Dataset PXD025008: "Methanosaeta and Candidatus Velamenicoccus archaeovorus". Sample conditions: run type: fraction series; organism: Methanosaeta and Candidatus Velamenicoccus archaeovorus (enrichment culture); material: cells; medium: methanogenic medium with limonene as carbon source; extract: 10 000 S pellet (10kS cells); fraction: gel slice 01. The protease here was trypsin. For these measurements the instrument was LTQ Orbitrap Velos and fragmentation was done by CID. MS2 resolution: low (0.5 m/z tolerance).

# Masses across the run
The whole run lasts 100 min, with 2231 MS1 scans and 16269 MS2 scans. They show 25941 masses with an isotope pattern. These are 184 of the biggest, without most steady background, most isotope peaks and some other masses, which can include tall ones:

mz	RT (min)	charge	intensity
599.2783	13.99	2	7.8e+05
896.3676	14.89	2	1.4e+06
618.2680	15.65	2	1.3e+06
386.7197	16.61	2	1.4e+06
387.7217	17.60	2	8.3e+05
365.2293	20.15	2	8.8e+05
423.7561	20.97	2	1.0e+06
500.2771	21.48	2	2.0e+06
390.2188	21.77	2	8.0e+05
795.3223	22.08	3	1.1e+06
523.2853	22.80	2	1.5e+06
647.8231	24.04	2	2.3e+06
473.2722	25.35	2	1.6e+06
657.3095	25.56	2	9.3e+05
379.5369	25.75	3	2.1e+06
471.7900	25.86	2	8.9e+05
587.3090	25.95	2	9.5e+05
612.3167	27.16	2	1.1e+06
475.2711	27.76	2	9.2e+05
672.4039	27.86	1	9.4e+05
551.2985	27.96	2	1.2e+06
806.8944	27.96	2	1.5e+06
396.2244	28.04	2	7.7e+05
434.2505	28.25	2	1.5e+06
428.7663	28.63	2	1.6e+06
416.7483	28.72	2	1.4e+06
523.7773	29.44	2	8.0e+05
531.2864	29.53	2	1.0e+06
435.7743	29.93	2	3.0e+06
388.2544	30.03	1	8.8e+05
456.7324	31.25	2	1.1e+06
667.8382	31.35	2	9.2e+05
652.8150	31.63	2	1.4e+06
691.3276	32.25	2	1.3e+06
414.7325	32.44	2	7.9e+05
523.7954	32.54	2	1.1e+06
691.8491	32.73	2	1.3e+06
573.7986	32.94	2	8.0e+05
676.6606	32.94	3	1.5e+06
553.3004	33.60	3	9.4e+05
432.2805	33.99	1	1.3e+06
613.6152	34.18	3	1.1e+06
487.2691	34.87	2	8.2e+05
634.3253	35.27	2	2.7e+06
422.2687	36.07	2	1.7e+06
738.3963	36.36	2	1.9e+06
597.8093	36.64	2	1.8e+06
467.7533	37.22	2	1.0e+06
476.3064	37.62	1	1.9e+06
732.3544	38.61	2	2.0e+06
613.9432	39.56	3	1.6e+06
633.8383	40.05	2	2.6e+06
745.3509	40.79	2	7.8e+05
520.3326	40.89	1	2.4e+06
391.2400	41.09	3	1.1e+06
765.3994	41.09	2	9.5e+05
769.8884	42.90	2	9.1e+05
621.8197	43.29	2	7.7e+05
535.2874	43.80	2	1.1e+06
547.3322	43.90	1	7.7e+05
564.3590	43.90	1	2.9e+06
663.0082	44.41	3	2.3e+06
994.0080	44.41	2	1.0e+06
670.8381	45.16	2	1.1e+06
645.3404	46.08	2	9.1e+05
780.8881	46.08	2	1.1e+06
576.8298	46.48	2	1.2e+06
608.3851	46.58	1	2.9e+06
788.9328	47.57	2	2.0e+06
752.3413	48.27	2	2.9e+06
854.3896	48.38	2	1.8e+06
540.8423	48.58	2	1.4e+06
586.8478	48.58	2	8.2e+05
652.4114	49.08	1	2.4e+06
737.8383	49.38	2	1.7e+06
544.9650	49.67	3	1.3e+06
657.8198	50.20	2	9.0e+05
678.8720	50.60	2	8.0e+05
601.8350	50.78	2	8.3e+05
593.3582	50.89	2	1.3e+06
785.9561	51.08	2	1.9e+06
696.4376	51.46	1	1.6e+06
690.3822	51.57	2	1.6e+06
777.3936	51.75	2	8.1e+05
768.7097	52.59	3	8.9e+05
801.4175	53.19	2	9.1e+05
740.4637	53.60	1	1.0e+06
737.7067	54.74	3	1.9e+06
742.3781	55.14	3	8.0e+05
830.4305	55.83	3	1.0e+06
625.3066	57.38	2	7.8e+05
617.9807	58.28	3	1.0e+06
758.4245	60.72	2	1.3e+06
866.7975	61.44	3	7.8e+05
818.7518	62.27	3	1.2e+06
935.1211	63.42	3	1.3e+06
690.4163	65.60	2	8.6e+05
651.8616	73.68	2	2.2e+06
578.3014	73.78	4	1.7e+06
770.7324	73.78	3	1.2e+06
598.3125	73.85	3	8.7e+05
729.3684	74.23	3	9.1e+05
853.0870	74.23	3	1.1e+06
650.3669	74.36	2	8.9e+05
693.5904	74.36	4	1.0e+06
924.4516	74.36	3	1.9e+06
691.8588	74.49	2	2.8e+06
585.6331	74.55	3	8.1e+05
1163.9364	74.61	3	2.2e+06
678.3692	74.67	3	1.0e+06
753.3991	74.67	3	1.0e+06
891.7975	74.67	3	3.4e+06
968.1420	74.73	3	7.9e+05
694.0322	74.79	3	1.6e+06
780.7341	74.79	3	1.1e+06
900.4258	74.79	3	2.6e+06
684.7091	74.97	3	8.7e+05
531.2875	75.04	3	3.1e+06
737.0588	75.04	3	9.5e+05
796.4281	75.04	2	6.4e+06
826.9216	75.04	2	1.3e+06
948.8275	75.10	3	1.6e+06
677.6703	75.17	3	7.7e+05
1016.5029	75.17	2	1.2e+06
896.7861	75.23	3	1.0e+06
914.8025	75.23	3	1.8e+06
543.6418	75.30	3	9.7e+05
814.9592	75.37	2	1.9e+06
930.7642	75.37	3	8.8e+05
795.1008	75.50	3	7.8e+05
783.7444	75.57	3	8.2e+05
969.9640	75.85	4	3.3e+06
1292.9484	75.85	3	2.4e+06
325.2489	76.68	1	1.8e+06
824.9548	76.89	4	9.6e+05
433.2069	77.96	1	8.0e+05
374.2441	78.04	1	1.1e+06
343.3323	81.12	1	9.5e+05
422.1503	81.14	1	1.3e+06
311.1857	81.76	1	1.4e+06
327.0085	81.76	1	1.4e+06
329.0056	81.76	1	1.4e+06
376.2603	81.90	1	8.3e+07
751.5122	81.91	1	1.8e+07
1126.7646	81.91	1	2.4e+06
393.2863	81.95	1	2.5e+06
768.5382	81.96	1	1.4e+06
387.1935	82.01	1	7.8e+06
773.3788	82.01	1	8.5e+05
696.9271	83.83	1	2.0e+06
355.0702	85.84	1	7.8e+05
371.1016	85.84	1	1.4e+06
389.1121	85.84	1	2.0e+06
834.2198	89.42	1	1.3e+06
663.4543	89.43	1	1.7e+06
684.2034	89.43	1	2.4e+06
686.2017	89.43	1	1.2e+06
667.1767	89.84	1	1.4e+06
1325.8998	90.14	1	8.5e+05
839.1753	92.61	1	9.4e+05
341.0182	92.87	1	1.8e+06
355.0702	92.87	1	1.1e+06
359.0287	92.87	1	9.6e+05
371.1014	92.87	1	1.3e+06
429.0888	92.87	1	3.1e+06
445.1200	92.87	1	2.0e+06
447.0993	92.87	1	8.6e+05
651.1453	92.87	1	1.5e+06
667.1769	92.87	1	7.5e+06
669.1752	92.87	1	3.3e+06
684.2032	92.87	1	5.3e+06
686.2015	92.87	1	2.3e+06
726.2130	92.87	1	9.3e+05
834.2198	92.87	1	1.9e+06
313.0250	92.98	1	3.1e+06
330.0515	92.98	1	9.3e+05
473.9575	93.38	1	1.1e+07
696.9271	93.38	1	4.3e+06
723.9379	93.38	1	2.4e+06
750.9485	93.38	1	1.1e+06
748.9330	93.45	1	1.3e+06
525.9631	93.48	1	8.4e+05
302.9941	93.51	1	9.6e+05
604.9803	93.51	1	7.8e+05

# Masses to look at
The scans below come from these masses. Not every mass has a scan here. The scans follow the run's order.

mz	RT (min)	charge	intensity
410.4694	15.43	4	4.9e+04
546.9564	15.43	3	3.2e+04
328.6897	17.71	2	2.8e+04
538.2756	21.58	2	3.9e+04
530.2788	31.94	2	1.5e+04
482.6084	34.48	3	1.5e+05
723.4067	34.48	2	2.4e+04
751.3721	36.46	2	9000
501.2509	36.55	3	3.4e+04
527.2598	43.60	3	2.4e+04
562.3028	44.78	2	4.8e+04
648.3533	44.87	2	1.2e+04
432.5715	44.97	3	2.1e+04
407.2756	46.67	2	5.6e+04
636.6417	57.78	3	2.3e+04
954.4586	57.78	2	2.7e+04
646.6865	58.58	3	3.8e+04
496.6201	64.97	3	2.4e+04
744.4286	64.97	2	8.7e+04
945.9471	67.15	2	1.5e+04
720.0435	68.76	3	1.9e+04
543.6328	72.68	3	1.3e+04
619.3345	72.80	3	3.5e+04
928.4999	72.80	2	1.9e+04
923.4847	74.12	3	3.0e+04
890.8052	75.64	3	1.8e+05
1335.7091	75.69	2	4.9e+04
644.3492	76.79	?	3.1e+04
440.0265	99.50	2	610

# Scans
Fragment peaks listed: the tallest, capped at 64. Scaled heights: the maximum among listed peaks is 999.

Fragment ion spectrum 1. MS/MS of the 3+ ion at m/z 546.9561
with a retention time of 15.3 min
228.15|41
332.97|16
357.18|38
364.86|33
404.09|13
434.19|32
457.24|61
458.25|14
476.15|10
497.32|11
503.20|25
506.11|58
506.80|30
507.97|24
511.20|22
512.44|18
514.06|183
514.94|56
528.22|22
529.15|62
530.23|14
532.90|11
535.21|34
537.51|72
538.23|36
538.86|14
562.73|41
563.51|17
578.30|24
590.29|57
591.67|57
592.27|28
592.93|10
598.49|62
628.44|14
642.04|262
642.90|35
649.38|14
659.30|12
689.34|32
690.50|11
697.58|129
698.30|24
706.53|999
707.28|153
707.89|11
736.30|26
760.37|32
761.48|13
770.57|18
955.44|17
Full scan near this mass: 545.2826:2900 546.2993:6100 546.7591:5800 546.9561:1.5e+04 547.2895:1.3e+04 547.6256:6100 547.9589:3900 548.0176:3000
Peptide call: VKESALPADRN(+0.98)GQPR
Reliability: 0.95
Alternatives: none close
Fragment assignments: 457.24 y4+, 364.86 y6++, 562.73 y10++, 598.49 y11++, 642.04 y12++, 706.53 y13++, 514.06 y14+++, 228.15 b2+, 357.18 b3+, 697.58 y13-H2O++, 707.28 b7-H2O+, 458.25 y4+ 13C

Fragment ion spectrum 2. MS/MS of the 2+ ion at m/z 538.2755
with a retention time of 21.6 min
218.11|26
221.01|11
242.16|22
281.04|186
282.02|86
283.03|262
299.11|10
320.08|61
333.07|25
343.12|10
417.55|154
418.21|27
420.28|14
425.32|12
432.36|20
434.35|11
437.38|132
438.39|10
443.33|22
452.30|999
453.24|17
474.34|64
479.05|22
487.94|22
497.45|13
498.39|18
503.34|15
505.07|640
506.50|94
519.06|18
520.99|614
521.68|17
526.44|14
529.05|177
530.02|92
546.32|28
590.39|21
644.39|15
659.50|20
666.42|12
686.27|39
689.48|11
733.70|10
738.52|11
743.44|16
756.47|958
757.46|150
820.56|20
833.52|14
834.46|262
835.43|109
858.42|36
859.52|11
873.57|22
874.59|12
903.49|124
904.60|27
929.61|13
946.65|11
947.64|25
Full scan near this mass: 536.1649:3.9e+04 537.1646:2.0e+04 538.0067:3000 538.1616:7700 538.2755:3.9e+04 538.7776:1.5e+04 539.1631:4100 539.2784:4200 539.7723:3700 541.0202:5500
Peptide call: TAM(+15.99)PLNVDAK
Reliability: 0.99
Alternatives: none close
Fragment assignments: 218.11 y2+, 333.07 y3+, 432.36 y4+, 546.32 y5+, 756.47 y7+, 903.49 y8+, 452.30 y8++, 487.94 y9++, 320.08 b3+, 858.42 b8+, 443.33 y8-H2O++, 529.05 parent-H2O++, 757.46 y7+ 13C, 859.52 b8+ 13C, 904.60 y8+ 13C

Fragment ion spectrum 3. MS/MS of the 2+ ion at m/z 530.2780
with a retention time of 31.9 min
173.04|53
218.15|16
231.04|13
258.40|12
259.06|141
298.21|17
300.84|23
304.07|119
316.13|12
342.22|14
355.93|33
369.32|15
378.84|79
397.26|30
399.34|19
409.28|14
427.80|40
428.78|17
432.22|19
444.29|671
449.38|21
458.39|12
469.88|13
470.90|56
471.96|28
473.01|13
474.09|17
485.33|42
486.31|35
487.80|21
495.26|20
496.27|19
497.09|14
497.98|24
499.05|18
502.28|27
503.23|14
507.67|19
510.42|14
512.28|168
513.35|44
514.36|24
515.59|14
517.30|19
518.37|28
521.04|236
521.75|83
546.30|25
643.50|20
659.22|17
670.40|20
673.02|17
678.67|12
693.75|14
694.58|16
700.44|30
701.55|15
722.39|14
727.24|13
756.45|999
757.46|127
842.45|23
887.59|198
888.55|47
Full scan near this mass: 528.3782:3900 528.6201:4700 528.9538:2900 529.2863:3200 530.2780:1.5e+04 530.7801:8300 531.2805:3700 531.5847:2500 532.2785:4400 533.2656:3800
Relative to scan 2, this peptide measures about 15.99 Da lighter. Shared peaks include that scan's y5+ and y7+. Moved by the same mass, divided by the ion's charge: scan 2's b3+ to 304.07, b8+ to 842.45, y8+ to 887.59, y8++ to 444.29.
Peptide call: TAMPLNVDAK
Reliability: 0.99
Alternatives: none close
Fragment assignments: 546.30 y5+, 756.45 y7+, 378.84 y7++, 887.59 y8+, 444.29 y8++, 173.04 b2+, 304.07 b3+, 842.45 b8+, 521.04 parent-H2O++, 757.46 y7+ 13C, 888.55 y8+ 13C

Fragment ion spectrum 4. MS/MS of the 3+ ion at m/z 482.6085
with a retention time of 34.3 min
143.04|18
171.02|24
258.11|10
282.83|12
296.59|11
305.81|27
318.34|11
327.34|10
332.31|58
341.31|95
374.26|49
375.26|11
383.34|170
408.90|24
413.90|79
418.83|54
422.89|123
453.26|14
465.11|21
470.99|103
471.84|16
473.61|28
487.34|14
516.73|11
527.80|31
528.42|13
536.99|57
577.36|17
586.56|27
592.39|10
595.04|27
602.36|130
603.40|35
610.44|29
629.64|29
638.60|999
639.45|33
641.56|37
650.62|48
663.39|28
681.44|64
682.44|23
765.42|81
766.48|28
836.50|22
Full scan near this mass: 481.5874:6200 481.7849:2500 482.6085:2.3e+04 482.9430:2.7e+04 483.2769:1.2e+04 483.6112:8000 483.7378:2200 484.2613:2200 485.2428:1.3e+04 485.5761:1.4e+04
Peptide call: GLSRPVAYDIVQK
Reliability: 0.99
Alternatives: none close
Fragment assignments: 374.26 y3+, 487.34 y4+, 602.36 y5+, 765.42 y6+, 383.34 y6++, 836.50 y7+, 418.83 y7++, 595.04 y10++, 638.60 y11++, 171.02 b2+, 610.44 b6+, 305.81 b6++, 681.44 b7+, 341.31 b7++, 422.89 b8++, 536.99 b10++, 650.62 b12++, 663.39 b7-H2O+, 332.31 b7-H2O++, 413.90 b8-H2O++, 527.80 b10-H2O++, 375.26 y3+ 13C, 603.40 y5+ 13C, 682.44 b7+ 13C, 766.48 y6+ 13C

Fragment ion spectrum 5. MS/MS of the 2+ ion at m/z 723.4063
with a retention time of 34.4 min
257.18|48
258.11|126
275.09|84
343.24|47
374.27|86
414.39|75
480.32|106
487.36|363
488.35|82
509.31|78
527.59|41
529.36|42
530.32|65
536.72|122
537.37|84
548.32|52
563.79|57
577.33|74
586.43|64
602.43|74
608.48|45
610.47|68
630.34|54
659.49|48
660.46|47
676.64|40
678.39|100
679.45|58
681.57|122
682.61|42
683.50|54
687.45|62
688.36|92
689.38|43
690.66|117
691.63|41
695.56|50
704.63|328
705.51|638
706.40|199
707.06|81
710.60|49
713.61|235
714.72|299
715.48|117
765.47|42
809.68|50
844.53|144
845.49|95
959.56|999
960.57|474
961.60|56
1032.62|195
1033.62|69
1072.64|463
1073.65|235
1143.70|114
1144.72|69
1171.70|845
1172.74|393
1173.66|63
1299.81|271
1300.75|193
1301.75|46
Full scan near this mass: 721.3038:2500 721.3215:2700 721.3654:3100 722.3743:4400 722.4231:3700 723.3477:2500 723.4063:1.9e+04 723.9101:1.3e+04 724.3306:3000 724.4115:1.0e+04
The same neutral mass as scan 4, in a different charge state and at about the same time. Recurring here: scan 4's b6+, b7+, y3+, y4+, y5+ and y6+.
Peptide call: GLSRPVAYDIVQK
Reliability: 0.99
Alternatives: none close
Fragment assignments: 275.09 y2+, 374.27 y3+, 487.36 y4+, 602.43 y5+, 765.47 y6+, 1032.62 y9+, 258.11 b3+, 414.39 b4+, 610.47 b6+, 681.57 b7+, 844.53 b8+, 959.56 b9+, 480.32 b9++, 1072.64 b10+, 1171.70 b11+, 1299.81 b12+, 257.18 y2-H2O+, 1143.70 a11+, 714.72 parent-H2O++, 488.35 y4+ 13C, 682.61 b7+ 13C, 845.49 b8+ 13C, 960.57 b9+ 13C, 1033.62 y9+ 13C, 1073.65 b10+ 13C, 1172.74 b11+ 13C, 1300.75 b12+ 13C

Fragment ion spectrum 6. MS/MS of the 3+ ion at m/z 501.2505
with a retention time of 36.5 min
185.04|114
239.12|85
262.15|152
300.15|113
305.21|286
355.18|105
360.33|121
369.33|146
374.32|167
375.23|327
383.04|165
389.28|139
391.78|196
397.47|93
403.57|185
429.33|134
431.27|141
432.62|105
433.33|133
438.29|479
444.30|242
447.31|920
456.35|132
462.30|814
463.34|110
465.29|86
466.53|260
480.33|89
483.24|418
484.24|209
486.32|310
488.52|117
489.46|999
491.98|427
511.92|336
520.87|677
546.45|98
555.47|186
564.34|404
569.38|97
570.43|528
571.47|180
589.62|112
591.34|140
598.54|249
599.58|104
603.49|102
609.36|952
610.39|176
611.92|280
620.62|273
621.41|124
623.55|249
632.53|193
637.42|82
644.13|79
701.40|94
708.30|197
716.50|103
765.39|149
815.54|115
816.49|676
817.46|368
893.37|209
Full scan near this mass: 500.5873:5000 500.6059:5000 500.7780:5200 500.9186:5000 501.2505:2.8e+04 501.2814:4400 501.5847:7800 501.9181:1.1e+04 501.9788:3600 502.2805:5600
Peptide call: THPLDGSGQFSLSR
Reliability: 0.99
Alternatives: none close
Fragment assignments: 262.15 y2+, 375.23 y3+, 462.30 y4+, 609.36 y5+, 305.21 y5++, 369.33 y6++, 632.53 y12++, 239.12 b2+, 708.30 b7+, 765.39 b8+, 893.37 b9+, 447.31 b9++, 520.87 b10++, 444.30 y4-H2O+, 591.34 y5-H2O+, 431.27 b4-H2O+, 374.32 b8-H2O++, 438.29 b9-H2O++, 511.92 b10-H2O++, 611.92 b12-H2O++, 564.34 b11++ or b5+, 463.34 y4+ 13C, 610.39 y5+ 13C

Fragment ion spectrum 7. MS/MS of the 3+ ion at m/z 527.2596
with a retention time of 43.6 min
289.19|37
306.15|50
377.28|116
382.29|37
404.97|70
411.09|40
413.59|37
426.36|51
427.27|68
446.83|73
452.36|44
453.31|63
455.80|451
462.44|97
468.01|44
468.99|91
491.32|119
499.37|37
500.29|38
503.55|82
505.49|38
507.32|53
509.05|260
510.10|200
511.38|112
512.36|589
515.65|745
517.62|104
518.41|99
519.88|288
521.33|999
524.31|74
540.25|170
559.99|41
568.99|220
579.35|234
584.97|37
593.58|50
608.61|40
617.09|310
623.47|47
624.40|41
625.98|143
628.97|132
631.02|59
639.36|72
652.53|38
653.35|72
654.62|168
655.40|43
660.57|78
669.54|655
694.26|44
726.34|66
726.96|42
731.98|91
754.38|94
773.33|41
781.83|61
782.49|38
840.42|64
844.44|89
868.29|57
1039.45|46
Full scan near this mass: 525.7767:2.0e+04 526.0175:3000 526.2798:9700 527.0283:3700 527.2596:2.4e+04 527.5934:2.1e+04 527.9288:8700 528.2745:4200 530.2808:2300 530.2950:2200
Peptide call: QNSNLLRDDFAMR
Reliability: 0.99
Alternatives: none close
Fragment assignments: 306.15 y2+, 377.28 y3+, 524.31 y4+, 639.36 y5+, 754.38 y6+, 455.80 y7++, 512.36 y8++, 568.99 y9++, 625.98 y10++, 669.54 y11++, 726.34 y12++, 617.09 y10-H2O++, 540.25 b5-NH3+, 462.44 b8-H2O++, 519.88 b9-H2O++, 628.97 b11-H2O++, 521.33 parent-H2O+++

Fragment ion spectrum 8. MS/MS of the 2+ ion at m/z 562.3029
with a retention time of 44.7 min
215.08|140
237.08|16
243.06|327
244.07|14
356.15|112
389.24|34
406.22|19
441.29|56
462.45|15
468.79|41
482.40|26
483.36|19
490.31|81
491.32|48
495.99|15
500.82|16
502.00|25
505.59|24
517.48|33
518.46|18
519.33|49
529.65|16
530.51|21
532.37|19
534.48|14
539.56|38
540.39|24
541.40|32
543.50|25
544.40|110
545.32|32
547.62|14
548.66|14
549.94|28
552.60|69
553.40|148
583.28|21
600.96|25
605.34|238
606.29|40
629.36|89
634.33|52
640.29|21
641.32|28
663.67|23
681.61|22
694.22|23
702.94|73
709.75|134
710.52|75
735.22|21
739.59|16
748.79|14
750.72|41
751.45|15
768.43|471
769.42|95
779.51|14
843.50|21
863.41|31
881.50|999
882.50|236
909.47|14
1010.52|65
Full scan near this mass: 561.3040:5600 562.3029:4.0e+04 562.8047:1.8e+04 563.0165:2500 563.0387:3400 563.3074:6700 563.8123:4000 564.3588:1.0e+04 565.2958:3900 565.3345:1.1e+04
Peptide call: IELYDTTLR
Reliability: 0.99
Alternatives: none close
Fragment assignments: 389.24 y3+, 490.31 y4+, 605.34 y5+, 768.43 y6+, 881.50 y7+, 441.29 y7++, 1010.52 y8+, 243.06 b2+, 356.15 b3+, 519.33 b4+, 634.33 b5+, 863.41 y7-H2O+, 215.08 a2+, 553.40 parent-H2O++, 769.42 y6+ 13C, 882.50 y7+ 13C

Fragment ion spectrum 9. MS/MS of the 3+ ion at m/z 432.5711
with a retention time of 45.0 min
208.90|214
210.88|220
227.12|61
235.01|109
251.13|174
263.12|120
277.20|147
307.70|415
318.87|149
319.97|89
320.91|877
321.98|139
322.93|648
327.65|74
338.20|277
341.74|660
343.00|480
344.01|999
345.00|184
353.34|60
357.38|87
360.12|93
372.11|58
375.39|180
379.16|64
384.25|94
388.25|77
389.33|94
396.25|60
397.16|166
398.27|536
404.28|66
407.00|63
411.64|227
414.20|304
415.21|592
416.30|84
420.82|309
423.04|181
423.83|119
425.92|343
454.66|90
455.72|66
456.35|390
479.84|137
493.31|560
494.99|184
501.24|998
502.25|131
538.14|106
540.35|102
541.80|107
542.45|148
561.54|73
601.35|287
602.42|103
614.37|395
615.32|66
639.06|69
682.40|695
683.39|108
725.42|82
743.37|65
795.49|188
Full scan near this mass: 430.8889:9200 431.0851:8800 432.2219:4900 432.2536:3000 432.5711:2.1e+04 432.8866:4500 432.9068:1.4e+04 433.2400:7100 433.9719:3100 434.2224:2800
Peptide call: KIDVPELYYR
Reliability: 0.99
Alternatives: none close
Fragment assignments: 338.20 y2+, 501.24 y3+, 251.13 y3++, 614.37 y4+, 307.70 y4++, 743.37 y5+, 372.11 y5++, 420.82 y6++, 357.38 b3+, 456.35 b4+, 277.20 b5++, 682.40 b6+, 341.74 b6++, 795.49 b7+, 398.27 b7++, 479.84 b8++, 561.54 b9++, 725.42 y5-H2O+, 389.33 b7-H2O++, 502.25 y3+ 13C, 615.32 y4+ 13C, 683.39 b6+ 13C

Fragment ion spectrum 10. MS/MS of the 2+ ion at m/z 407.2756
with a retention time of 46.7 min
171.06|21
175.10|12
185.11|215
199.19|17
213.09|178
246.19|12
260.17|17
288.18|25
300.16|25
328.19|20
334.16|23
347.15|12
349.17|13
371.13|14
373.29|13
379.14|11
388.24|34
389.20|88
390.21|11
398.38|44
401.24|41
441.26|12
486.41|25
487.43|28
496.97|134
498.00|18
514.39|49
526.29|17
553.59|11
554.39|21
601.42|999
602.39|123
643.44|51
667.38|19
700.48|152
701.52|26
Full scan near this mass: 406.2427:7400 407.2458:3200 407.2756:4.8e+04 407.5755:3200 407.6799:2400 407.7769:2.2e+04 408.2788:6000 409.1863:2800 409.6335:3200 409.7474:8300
Peptide call: LVDLIIK
Reliability: 0.99
Alternatives: none close
Fragment assignments: 486.41 y4+, 601.42 y5+, 700.48 y6+, 213.09 b2+, 554.39 b5+, 185.11 a2+, 300.16 a3+, 398.38 parent-H2O++, 602.39 y5+ 13C, 701.52 y6+ 13C

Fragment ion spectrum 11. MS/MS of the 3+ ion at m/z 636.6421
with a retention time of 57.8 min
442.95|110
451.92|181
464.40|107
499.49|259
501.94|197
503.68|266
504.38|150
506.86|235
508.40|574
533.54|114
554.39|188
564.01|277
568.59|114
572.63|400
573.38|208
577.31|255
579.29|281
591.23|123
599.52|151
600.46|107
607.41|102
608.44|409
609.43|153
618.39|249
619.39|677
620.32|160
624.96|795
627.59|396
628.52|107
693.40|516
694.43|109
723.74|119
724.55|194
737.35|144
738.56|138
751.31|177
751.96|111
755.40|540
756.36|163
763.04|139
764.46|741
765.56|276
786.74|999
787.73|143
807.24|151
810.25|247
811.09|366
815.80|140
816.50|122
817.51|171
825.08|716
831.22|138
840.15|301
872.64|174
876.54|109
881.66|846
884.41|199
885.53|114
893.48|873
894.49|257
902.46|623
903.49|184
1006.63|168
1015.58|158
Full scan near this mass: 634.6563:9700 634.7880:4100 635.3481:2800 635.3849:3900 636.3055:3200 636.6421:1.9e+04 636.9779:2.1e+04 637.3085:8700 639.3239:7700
Peptide call: QTPGDQGAFLEANDGFLK
Reliability: 0.99
Alternatives: none close
Fragment assignments: 464.40 y4+, 579.29 y5+, 693.40 y6+, 764.46 y7+, 893.48 y8+, 1006.63 y9+, 577.31 y10++, 763.04 y14++, 840.15 y16++, 755.40 b8+, 902.46 b9+, 451.92 b9++, 1015.58 b10+, 508.40 b10++, 572.63 b11++, 608.44 b12++, 751.31 b15++, 825.08 b16++, 881.66 b17++, 737.35 b8-H2O+, 884.41 b9-H2O+, 694.43 y6+ 13C, 756.36 b8+ 13C, 765.56 y7+ 13C, 885.53 b9-H2O+ 13C, 894.49 y8+ 13C, 903.49 b9+ 13C

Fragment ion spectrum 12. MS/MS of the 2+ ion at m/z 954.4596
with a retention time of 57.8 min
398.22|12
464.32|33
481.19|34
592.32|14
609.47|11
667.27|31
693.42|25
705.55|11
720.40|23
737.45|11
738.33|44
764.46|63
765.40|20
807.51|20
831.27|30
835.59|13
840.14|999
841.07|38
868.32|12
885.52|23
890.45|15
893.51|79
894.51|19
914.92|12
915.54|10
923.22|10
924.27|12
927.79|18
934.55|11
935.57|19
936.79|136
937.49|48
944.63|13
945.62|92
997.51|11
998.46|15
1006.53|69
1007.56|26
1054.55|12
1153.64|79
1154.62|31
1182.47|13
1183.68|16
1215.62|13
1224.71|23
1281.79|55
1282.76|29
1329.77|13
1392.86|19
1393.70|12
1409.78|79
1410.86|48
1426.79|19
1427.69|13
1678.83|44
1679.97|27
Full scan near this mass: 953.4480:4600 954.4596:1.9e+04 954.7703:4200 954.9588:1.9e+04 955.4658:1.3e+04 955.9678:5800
The same neutral mass as scan 11, in a different charge state and at about the same time. The peaks in common include scan 11's y4+, y6+, y7+, y8+, y9+ and y16++.
Peptide call: QTPGDQGAFLEANDGFLK
Reliability: 0.99
Alternatives: none close
Fragment assignments: 464.32 y4+, 693.42 y6+, 764.46 y7+, 893.51 y8+, 1006.53 y9+, 1153.64 y10+, 1224.71 y11+, 1281.79 y12+, 1409.78 y13+, 1678.83 y16+, 840.14 y16++, 1215.62 b12+, 481.19 b5-H2O+, 667.27 b7-NH3+, 738.33 b8-NH3+, 885.52 b9-NH3+, 945.62 parent-H2O++, 765.40 y7+ 13C, 894.51 y8+ 13C, 1007.56 y9+ 13C, 1154.62 y10+ 13C, 1282.76 y12+ 13C, 1410.86 y13+ 13C, 1679.97 y16+ 13C

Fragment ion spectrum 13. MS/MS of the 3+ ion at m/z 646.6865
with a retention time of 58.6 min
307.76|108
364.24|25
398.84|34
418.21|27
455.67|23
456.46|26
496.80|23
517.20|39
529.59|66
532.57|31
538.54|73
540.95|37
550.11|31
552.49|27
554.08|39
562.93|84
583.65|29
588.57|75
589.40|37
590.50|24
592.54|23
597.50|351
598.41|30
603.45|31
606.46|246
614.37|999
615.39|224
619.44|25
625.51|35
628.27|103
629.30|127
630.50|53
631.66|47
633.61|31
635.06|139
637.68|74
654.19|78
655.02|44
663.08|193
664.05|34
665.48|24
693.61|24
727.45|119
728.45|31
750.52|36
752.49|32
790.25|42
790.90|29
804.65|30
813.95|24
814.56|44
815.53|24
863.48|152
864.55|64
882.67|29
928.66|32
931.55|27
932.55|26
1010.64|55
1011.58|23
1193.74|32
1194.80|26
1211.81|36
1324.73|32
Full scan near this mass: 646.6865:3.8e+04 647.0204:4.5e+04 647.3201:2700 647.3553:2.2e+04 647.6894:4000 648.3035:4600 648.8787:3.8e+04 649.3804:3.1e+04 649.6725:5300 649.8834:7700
Peptide call: VLEHASLIFNSLPVNER
Reliability: 0.99
Alternatives: none close
Fragment assignments: 418.21 y3+, 614.37 y5+, 307.76 y5++, 727.45 y6+, 364.24 y6++, 814.56 y7+, 928.66 y8+, 538.54 y9++, 750.52 b7+, 1010.64 b9+, 562.93 b10++, 1211.81 b11+, 606.46 b11++, 1324.73 b12+, 663.08 b12++, 882.67 b16++, 619.44 b6-H2O+, 597.50 b11-H2O++, 863.48 b8+ or y15++, 615.39 y5+ 13C, 728.45 y6+ 13C, 815.53 y7+ 13C, 1011.58 b9+ 13C

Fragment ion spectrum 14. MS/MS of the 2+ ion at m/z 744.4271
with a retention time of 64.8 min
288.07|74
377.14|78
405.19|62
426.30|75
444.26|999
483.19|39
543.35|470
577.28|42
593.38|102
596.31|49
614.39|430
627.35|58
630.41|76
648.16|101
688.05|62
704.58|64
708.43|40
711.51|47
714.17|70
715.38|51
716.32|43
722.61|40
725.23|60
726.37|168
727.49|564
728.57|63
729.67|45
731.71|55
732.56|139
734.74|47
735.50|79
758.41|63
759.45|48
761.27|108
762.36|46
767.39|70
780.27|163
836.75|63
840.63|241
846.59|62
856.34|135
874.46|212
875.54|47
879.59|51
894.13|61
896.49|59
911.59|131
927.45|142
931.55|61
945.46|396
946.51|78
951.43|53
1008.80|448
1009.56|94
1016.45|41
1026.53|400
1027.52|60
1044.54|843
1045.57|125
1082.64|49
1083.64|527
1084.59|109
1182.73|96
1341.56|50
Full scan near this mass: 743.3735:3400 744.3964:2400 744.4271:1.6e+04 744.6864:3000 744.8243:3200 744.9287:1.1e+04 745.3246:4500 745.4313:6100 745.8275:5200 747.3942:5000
Peptide call: FSAVGDAILAVPSLK
Reliability: 0.99
Alternatives: none close
Fragment assignments: 444.26 y4+, 543.35 y5+, 614.39 y6+, 727.49 y7+, 840.63 y8+, 911.59 y9+, 1026.53 y10+, 1083.64 y11+, 1182.73 y12+, 627.35 y13++, 405.19 b4+, 577.28 b6+, 648.16 b7+, 761.27 b8+, 874.46 b9+, 945.46 b10+, 1044.54 b11+, 426.30 y4-H2O+, 596.31 y6-H2O+, 288.07 b3-H2O+, 630.41 b7-H2O+, 856.34 b9-H2O+, 927.45 b10-H2O+, 377.14 a4+, 735.50 parent-H2O++, 728.57 y7+ 13C, 762.36 b8+ 13C, 875.54 b9+ 13C, 946.51 b10+ 13C, 1027.52 y10+ 13C, 1045.57 b11+ 13C, 1084.59 y11+ 13C

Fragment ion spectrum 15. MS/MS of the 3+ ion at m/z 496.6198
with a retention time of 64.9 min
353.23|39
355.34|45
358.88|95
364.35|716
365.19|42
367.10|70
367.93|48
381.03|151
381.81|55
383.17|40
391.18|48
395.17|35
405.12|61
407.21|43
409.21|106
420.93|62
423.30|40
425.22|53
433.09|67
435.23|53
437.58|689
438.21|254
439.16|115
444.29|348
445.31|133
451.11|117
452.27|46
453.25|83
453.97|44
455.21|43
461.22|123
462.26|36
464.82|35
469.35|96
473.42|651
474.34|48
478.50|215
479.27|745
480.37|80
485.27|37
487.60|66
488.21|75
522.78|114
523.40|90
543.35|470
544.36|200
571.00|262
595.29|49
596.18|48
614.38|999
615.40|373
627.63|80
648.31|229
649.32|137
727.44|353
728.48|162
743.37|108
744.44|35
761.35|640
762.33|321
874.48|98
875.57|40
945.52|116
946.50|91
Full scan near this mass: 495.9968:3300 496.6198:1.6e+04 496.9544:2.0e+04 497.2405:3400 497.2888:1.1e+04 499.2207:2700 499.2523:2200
The same neutral mass as scan 14, at another charge and at about the same time. The peaks in common include scan 14's b7+, b8+, b9+, b10+, y4+, y5+, y6+ and y7+.
Peptide call: FSAVGDAILAVPSLK
Reliability: 0.99
Alternatives: none close
Fragment assignments: 444.29 y4+, 543.35 y5+, 614.38 y6+, 727.44 y7+, 364.35 y7++, 420.93 y8++, 405.12 b4+, 648.31 b7+, 761.35 b8+, 874.48 b9+, 437.58 b9++, 945.52 b10+, 473.42 b10++, 522.78 b11++, 743.37 b8-H2O+, 445.31 y4+ 13C, 544.36 y5+ 13C, 615.40 y6+ 13C, 728.48 y7+ 13C, 744.44 b8-H2O+ 13C, 762.33 b8+ 13C, 875.57 b9+ 13C

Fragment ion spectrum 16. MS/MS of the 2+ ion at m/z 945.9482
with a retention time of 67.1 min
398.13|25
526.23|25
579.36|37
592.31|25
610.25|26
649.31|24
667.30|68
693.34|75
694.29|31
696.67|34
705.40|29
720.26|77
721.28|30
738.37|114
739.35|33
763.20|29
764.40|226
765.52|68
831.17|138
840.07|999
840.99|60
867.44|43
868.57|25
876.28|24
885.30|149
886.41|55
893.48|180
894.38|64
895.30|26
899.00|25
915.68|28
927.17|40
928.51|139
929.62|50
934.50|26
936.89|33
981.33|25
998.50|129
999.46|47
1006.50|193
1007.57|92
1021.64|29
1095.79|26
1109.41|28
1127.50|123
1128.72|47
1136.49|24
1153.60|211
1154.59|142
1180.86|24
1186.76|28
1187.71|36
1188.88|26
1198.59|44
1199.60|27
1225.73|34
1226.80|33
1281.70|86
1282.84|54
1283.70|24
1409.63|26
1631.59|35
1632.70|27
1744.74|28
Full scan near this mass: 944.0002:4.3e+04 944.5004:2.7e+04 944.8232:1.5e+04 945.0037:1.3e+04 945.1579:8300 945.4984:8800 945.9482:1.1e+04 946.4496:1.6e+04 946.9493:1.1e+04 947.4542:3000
Compared with scan 11, the neutral mass is about 17.02 Da lighter. Shared peaks include scan 11's y5+, y6+, y7+, y8+, y9+ and y16++. Moved by the same mass: scan 11's b8+ to 738.37, b9+ to 885.30, b10+ to 998.50.
Peptide call: (-17.03)-QTPGDQGAFLEANDGFLK
Reliability: 0.99
Alternatives: none close
Fragment assignments: 579.36 y5+, 693.34 y6+, 764.40 y7+, 893.48 y8+, 1006.50 y9+, 1153.60 y10+, 1281.70 y12+, 705.40 y13++, 840.07 y16++, 610.25 b6+, 667.30 b7+, 738.37 b8+, 885.30 b9+, 998.50 b10+, 1127.50 b11+, 1198.59 b12+, 1631.59 b16+, 1744.74 b17+, 1136.49 y10-NH3+, 831.17 y16-H2O++, 592.31 b6-H2O+, 649.31 b7-H2O+, 720.26 b8-H2O+, 867.44 b9-H2O+, 1109.41 b11-H2O+, 694.29 y6+ 13C, 739.35 b8+ 13C, 765.52 y7+ 13C, 868.57 b9-H2O+ 13C, 886.41 b9+ 13C, 894.38 y8+ 13C, 999.46 b10+ 13C, 1007.57 y9+ 13C, 1154.59 y10+ 13C, 1199.60 b12+ 13C, 1282.84 y12+ 13C, 1632.70 b16+ 13C

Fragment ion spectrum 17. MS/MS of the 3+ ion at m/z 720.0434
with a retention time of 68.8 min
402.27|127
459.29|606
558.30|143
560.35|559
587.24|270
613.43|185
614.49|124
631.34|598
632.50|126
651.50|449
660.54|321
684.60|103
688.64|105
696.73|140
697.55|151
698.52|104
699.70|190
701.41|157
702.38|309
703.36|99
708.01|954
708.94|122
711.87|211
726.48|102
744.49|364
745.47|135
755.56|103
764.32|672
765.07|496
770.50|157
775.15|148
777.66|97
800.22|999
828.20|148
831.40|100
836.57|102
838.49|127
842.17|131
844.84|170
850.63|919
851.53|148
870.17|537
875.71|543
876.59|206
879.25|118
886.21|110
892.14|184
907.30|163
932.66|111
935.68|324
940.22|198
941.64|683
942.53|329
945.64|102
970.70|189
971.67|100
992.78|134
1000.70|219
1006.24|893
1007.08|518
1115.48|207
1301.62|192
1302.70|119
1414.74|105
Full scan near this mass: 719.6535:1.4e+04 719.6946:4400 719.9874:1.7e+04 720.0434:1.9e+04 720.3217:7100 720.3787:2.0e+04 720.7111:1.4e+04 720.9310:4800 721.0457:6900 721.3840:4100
Peptide call: PFQTIDQEGVGELIATGINR
Reliability: 0.90
Alternatives: none close
Fragment assignments: 402.27 y3+, 459.29 y4+, 560.35 y5+, 631.34 y6+, 744.49 y7+, 702.38 b6+, 1115.48 b10+, 558.30 b10++, 1301.62 b12+, 651.50 b12++, 1414.74 b13+, 708.01 b13++, 764.32 b14++, 800.22 b15++, 850.63 b16++, 879.25 b17++, 935.68 b18++, 992.78 b19++, 726.48 y7-H2O+, 755.56 b14-H2O++, 870.17 b17-H2O++, 587.24 b5+ or b11++, 632.50 y6+ 13C, 703.36 b6+ 13C, 745.47 y7+ 13C, 1302.70 b12+ 13C

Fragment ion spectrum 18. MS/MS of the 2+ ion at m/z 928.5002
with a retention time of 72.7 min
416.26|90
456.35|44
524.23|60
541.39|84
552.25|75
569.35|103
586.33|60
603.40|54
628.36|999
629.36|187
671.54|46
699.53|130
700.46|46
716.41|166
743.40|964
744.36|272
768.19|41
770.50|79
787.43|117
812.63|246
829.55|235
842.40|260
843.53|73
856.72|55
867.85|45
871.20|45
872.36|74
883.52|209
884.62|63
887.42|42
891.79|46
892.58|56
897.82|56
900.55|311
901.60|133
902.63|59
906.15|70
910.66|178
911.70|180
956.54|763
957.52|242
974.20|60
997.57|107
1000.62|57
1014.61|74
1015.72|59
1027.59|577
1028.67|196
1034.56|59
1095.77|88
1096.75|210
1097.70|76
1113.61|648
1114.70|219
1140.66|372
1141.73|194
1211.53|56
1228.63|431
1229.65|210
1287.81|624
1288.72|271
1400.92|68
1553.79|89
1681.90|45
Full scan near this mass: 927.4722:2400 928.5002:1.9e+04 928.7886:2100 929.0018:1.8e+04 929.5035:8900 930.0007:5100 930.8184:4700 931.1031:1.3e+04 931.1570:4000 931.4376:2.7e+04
Peptide call: LIDNIFLANVDPDIQR
Reliability: 0.99
Alternatives: none close
Fragment assignments: 416.26 y3+, 628.36 y5+, 743.40 y6+, 842.40 y7+, 956.54 y8+, 1027.59 y9+, 1140.66 y10+, 1287.81 y11+, 1400.92 y12+, 456.35 b4+, 569.35 b5+, 716.41 b6+, 829.55 b7+, 900.55 b8+, 1014.61 b9+, 1113.61 b10+, 1228.63 b11+, 1553.79 b14+, 1681.90 b15+, 552.25 b5-NH3+, 699.53 b6-NH3+, 812.63 b7-NH3+, 883.52 b8-NH3+, 997.57 b9-NH3+, 1095.77 b10-H2O+, 1211.53 b11-NH3+, 541.39 a5+, 629.36 y5+ 13C, 700.46 b6-NH3+ 13C, 744.36 y6+ 13C, 843.53 y7+ 13C, 884.62 b8-NH3+ 13C, 901.60 b8+ 13C, 957.52 y8+ 13C, 1015.72 b9+ 13C, 1028.67 y9+ 13C, 1114.70 b10+ 13C, 1141.73 y10+ 13C, 1229.65 b11+ 13C, 1288.72 y11+ 13C

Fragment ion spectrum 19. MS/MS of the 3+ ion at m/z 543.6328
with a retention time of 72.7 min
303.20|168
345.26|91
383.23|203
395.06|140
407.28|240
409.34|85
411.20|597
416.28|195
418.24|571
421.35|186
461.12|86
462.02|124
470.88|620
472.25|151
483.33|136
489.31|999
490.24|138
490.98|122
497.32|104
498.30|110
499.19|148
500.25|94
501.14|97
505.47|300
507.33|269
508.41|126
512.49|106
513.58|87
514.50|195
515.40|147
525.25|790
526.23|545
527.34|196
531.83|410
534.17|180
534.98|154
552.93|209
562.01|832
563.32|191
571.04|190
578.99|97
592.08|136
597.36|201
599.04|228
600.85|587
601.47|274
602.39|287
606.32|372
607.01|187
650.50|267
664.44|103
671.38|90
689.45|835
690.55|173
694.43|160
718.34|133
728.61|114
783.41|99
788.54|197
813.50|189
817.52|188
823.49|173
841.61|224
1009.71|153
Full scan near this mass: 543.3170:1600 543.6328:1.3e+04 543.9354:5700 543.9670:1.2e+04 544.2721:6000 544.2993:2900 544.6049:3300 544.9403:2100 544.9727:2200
Peptide call: EEAVSVLLVSIADQR
Reliability: 0.99
Alternatives: none close
Fragment assignments: 303.20 y2+, 418.24 y3+, 489.31 y4+, 602.39 y5+, 689.45 y6+, 345.26 y6++, 788.54 y7+, 395.06 y7++, 600.85 y11++, 650.50 y12++, 841.61 b8+, 421.35 b8++, 470.88 b9++, 514.50 b10++, 571.04 b11++, 606.32 b12++, 472.25 y4-NH3+, 671.38 y6-H2O+, 498.30 b5-H2O+, 823.49 b8-H2O+, 462.02 b9-H2O++, 505.47 b10-H2O++, 562.01 b11-H2O++, 490.24 y4+ 13C, 690.55 y6+ 13C

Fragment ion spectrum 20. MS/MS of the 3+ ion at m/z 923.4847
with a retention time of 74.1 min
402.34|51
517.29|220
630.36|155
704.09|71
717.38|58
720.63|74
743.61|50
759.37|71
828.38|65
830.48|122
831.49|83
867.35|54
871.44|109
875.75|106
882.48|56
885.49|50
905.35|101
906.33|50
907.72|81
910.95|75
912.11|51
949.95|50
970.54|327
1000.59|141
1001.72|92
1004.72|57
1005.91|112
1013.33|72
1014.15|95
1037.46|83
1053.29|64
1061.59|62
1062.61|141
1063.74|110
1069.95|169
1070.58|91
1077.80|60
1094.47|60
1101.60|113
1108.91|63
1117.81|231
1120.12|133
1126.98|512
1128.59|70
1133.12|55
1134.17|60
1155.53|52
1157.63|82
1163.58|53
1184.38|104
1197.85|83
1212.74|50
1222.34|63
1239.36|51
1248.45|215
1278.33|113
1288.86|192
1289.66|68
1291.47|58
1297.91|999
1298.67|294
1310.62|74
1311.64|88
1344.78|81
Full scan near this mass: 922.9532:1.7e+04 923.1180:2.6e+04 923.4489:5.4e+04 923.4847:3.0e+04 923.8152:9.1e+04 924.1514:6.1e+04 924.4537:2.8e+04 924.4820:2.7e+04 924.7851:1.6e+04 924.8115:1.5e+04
Peptide call: NVETGLSVKEGDDPLTIEQILDQVR
Reliability: 0.98
Alternatives: none close
Fragment assignments: 402.34 y3+, 517.29 y4+, 630.36 y5+, 743.61 y6+, 871.44 y7+, 1000.59 y8+, 1278.33 y23++, 1344.78 b13+, 1126.98 b21++, 1184.38 b22++, 1248.45 b23++, 1297.91 b24++, 1117.81 b21-H2O++, 1288.86 b24-H2O++, 1001.72 y8+ 13C

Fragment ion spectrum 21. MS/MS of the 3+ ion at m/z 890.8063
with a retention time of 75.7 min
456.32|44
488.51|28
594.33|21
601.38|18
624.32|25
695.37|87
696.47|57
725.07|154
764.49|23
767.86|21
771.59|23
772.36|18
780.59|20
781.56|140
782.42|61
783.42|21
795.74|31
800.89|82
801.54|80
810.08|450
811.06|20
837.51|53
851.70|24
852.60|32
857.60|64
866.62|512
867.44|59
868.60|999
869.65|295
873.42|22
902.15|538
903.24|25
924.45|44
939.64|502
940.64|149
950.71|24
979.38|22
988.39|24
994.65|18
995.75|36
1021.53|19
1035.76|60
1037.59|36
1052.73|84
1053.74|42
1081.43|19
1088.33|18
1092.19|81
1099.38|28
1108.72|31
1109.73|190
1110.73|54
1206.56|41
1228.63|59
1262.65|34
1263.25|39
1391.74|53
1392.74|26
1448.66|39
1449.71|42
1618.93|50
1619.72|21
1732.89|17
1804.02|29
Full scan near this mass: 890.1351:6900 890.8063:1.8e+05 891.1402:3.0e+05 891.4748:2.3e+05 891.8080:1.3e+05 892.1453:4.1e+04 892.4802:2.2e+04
Peptide call: TPQEPAASPDSFYGLGIAPGILDILK
Reliability: 0.99
Alternatives: none close
Fragment assignments: 488.51 y4+, 601.38 y5+, 771.59 y7+, 868.60 y8+, 939.64 y9+, 1052.73 y10+, 1109.73 y11+, 795.74 y15++, 456.32 b4+, 624.32 b6+, 695.37 b7+, 1081.43 b11+, 1228.63 b12+, 1391.74 b13+, 1448.66 b14+, 725.07 b14++, 781.56 b15++, 1618.93 b16+, 810.08 b16++, 866.62 b17++, 902.15 b18++, 950.71 b19++, 1092.19 b22++, 1262.65 b25++, 764.49 b8-H2O+, 800.89 b16-H2O++, 857.60 b17-H2O++, 869.65 y8+ 13C, 940.64 y9+ 13C, 1053.74 y10+ 13C, 1110.73 y11+ 13C, 1392.74 b13+ 13C, 1449.71 b14+ 13C

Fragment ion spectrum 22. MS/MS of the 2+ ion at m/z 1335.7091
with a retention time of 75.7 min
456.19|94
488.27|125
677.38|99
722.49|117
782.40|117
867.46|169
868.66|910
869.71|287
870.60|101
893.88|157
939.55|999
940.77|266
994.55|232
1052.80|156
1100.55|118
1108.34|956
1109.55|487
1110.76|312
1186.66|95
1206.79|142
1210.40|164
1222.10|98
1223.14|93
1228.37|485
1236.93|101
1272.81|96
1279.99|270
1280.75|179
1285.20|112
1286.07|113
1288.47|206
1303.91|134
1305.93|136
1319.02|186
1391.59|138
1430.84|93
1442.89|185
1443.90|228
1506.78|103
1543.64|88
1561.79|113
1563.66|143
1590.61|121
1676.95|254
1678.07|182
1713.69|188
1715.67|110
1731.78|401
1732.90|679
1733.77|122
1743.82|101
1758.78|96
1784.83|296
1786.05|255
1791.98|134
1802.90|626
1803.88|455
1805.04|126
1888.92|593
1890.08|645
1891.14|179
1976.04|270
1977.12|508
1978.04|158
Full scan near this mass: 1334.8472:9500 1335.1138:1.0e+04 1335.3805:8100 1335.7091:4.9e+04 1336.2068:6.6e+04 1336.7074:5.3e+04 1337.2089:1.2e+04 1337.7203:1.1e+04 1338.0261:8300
The same neutral mass as scan 21, in a different charge state and at about the same time. Recurring here: scan 21's b4+, b12+, b13+, y4+, y8+, y9+ and y10+.
Peptide call: TPQEPAASPDSFYGLGIAPGILDILK
Reliability: 0.99
Alternatives: none close
Fragment assignments: 488.27 y4+, 868.66 y8+, 939.55 y9+, 1052.80 y10+, 1279.99 y13+, 1442.89 y14+, 1676.95 y16+, 1791.98 y17+, 1888.92 y18+, 1976.04 y19+, 1108.34 y22++, 1236.93 y24++, 1285.20 y25++, 456.19 b4+, 782.40 b8+, 994.55 b10+, 1228.37 b12+, 1391.59 b13+, 1561.79 b15+, 1731.78 b17+, 1802.90 b18+, 677.38 b7-H2O+, 1210.40 b12-H2O+, 1543.64 b15-H2O+, 1713.69 b17-H2O+, 1784.83 b18-H2O+, 869.71 y8+ 13C, 1678.07 y16+ 13C, 1803.88 b18+ 13C, 1890.08 y18+ 13C

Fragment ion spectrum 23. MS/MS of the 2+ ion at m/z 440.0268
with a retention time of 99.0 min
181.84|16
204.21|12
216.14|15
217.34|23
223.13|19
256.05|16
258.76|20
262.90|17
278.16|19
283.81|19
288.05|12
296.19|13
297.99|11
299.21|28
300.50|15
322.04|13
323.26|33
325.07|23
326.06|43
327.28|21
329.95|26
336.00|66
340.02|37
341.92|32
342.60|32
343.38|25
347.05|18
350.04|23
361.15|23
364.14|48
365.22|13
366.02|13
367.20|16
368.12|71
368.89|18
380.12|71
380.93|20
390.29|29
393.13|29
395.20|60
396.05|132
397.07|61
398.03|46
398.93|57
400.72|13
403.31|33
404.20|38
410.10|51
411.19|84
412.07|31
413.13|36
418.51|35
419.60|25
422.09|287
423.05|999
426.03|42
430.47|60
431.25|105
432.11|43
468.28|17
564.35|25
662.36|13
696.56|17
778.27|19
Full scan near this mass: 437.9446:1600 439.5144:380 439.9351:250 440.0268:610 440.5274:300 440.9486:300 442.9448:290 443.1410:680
Peptide call: unidentified

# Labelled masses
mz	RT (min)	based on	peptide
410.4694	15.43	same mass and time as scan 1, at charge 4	VKESALPADRN(+0.98)GQPR
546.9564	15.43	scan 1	VKESALPADRN(+0.98)GQPR
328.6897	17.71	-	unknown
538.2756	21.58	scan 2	TAM(+15.99)PLNVDAK
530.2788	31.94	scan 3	TAMPLNVDAK
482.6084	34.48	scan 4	GLSRPVAYDIVQK
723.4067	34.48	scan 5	GLSRPVAYDIVQK
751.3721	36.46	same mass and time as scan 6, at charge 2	THPLDGSGQFSLSR
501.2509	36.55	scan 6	THPLDGSGQFSLSR
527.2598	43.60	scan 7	QNSNLLRDDFAMR
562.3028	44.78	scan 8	IELYDTTLR
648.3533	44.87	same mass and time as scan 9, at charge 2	KIDVPELYYR
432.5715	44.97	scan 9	KIDVPELYYR
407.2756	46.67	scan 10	LVDLIIK
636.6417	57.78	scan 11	QTPGDQGAFLEANDGFLK
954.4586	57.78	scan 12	QTPGDQGAFLEANDGFLK
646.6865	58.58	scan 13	VLEHASLIFNSLPVNER
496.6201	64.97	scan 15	FSAVGDAILAVPSLK
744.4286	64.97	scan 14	FSAVGDAILAVPSLK
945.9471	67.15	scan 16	(-17.03)-QTPGDQGAFLEANDGFLK
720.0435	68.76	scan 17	PFQTIDQEGVGELIATGINR
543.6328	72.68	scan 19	EEAVSVLLVSIADQR
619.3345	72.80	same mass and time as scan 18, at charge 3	LIDNIFLANVDPDIQR
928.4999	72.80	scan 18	LIDNIFLANVDPDIQR
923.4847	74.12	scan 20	NVETGLSVKEGDDPLTIEQILDQVR
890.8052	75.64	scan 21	TPQEPAASPDSFYGLGIAPGILDILK
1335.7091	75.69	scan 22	TPQEPAASPDSFYGLGIAPGILDILK
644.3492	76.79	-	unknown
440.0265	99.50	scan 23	unknown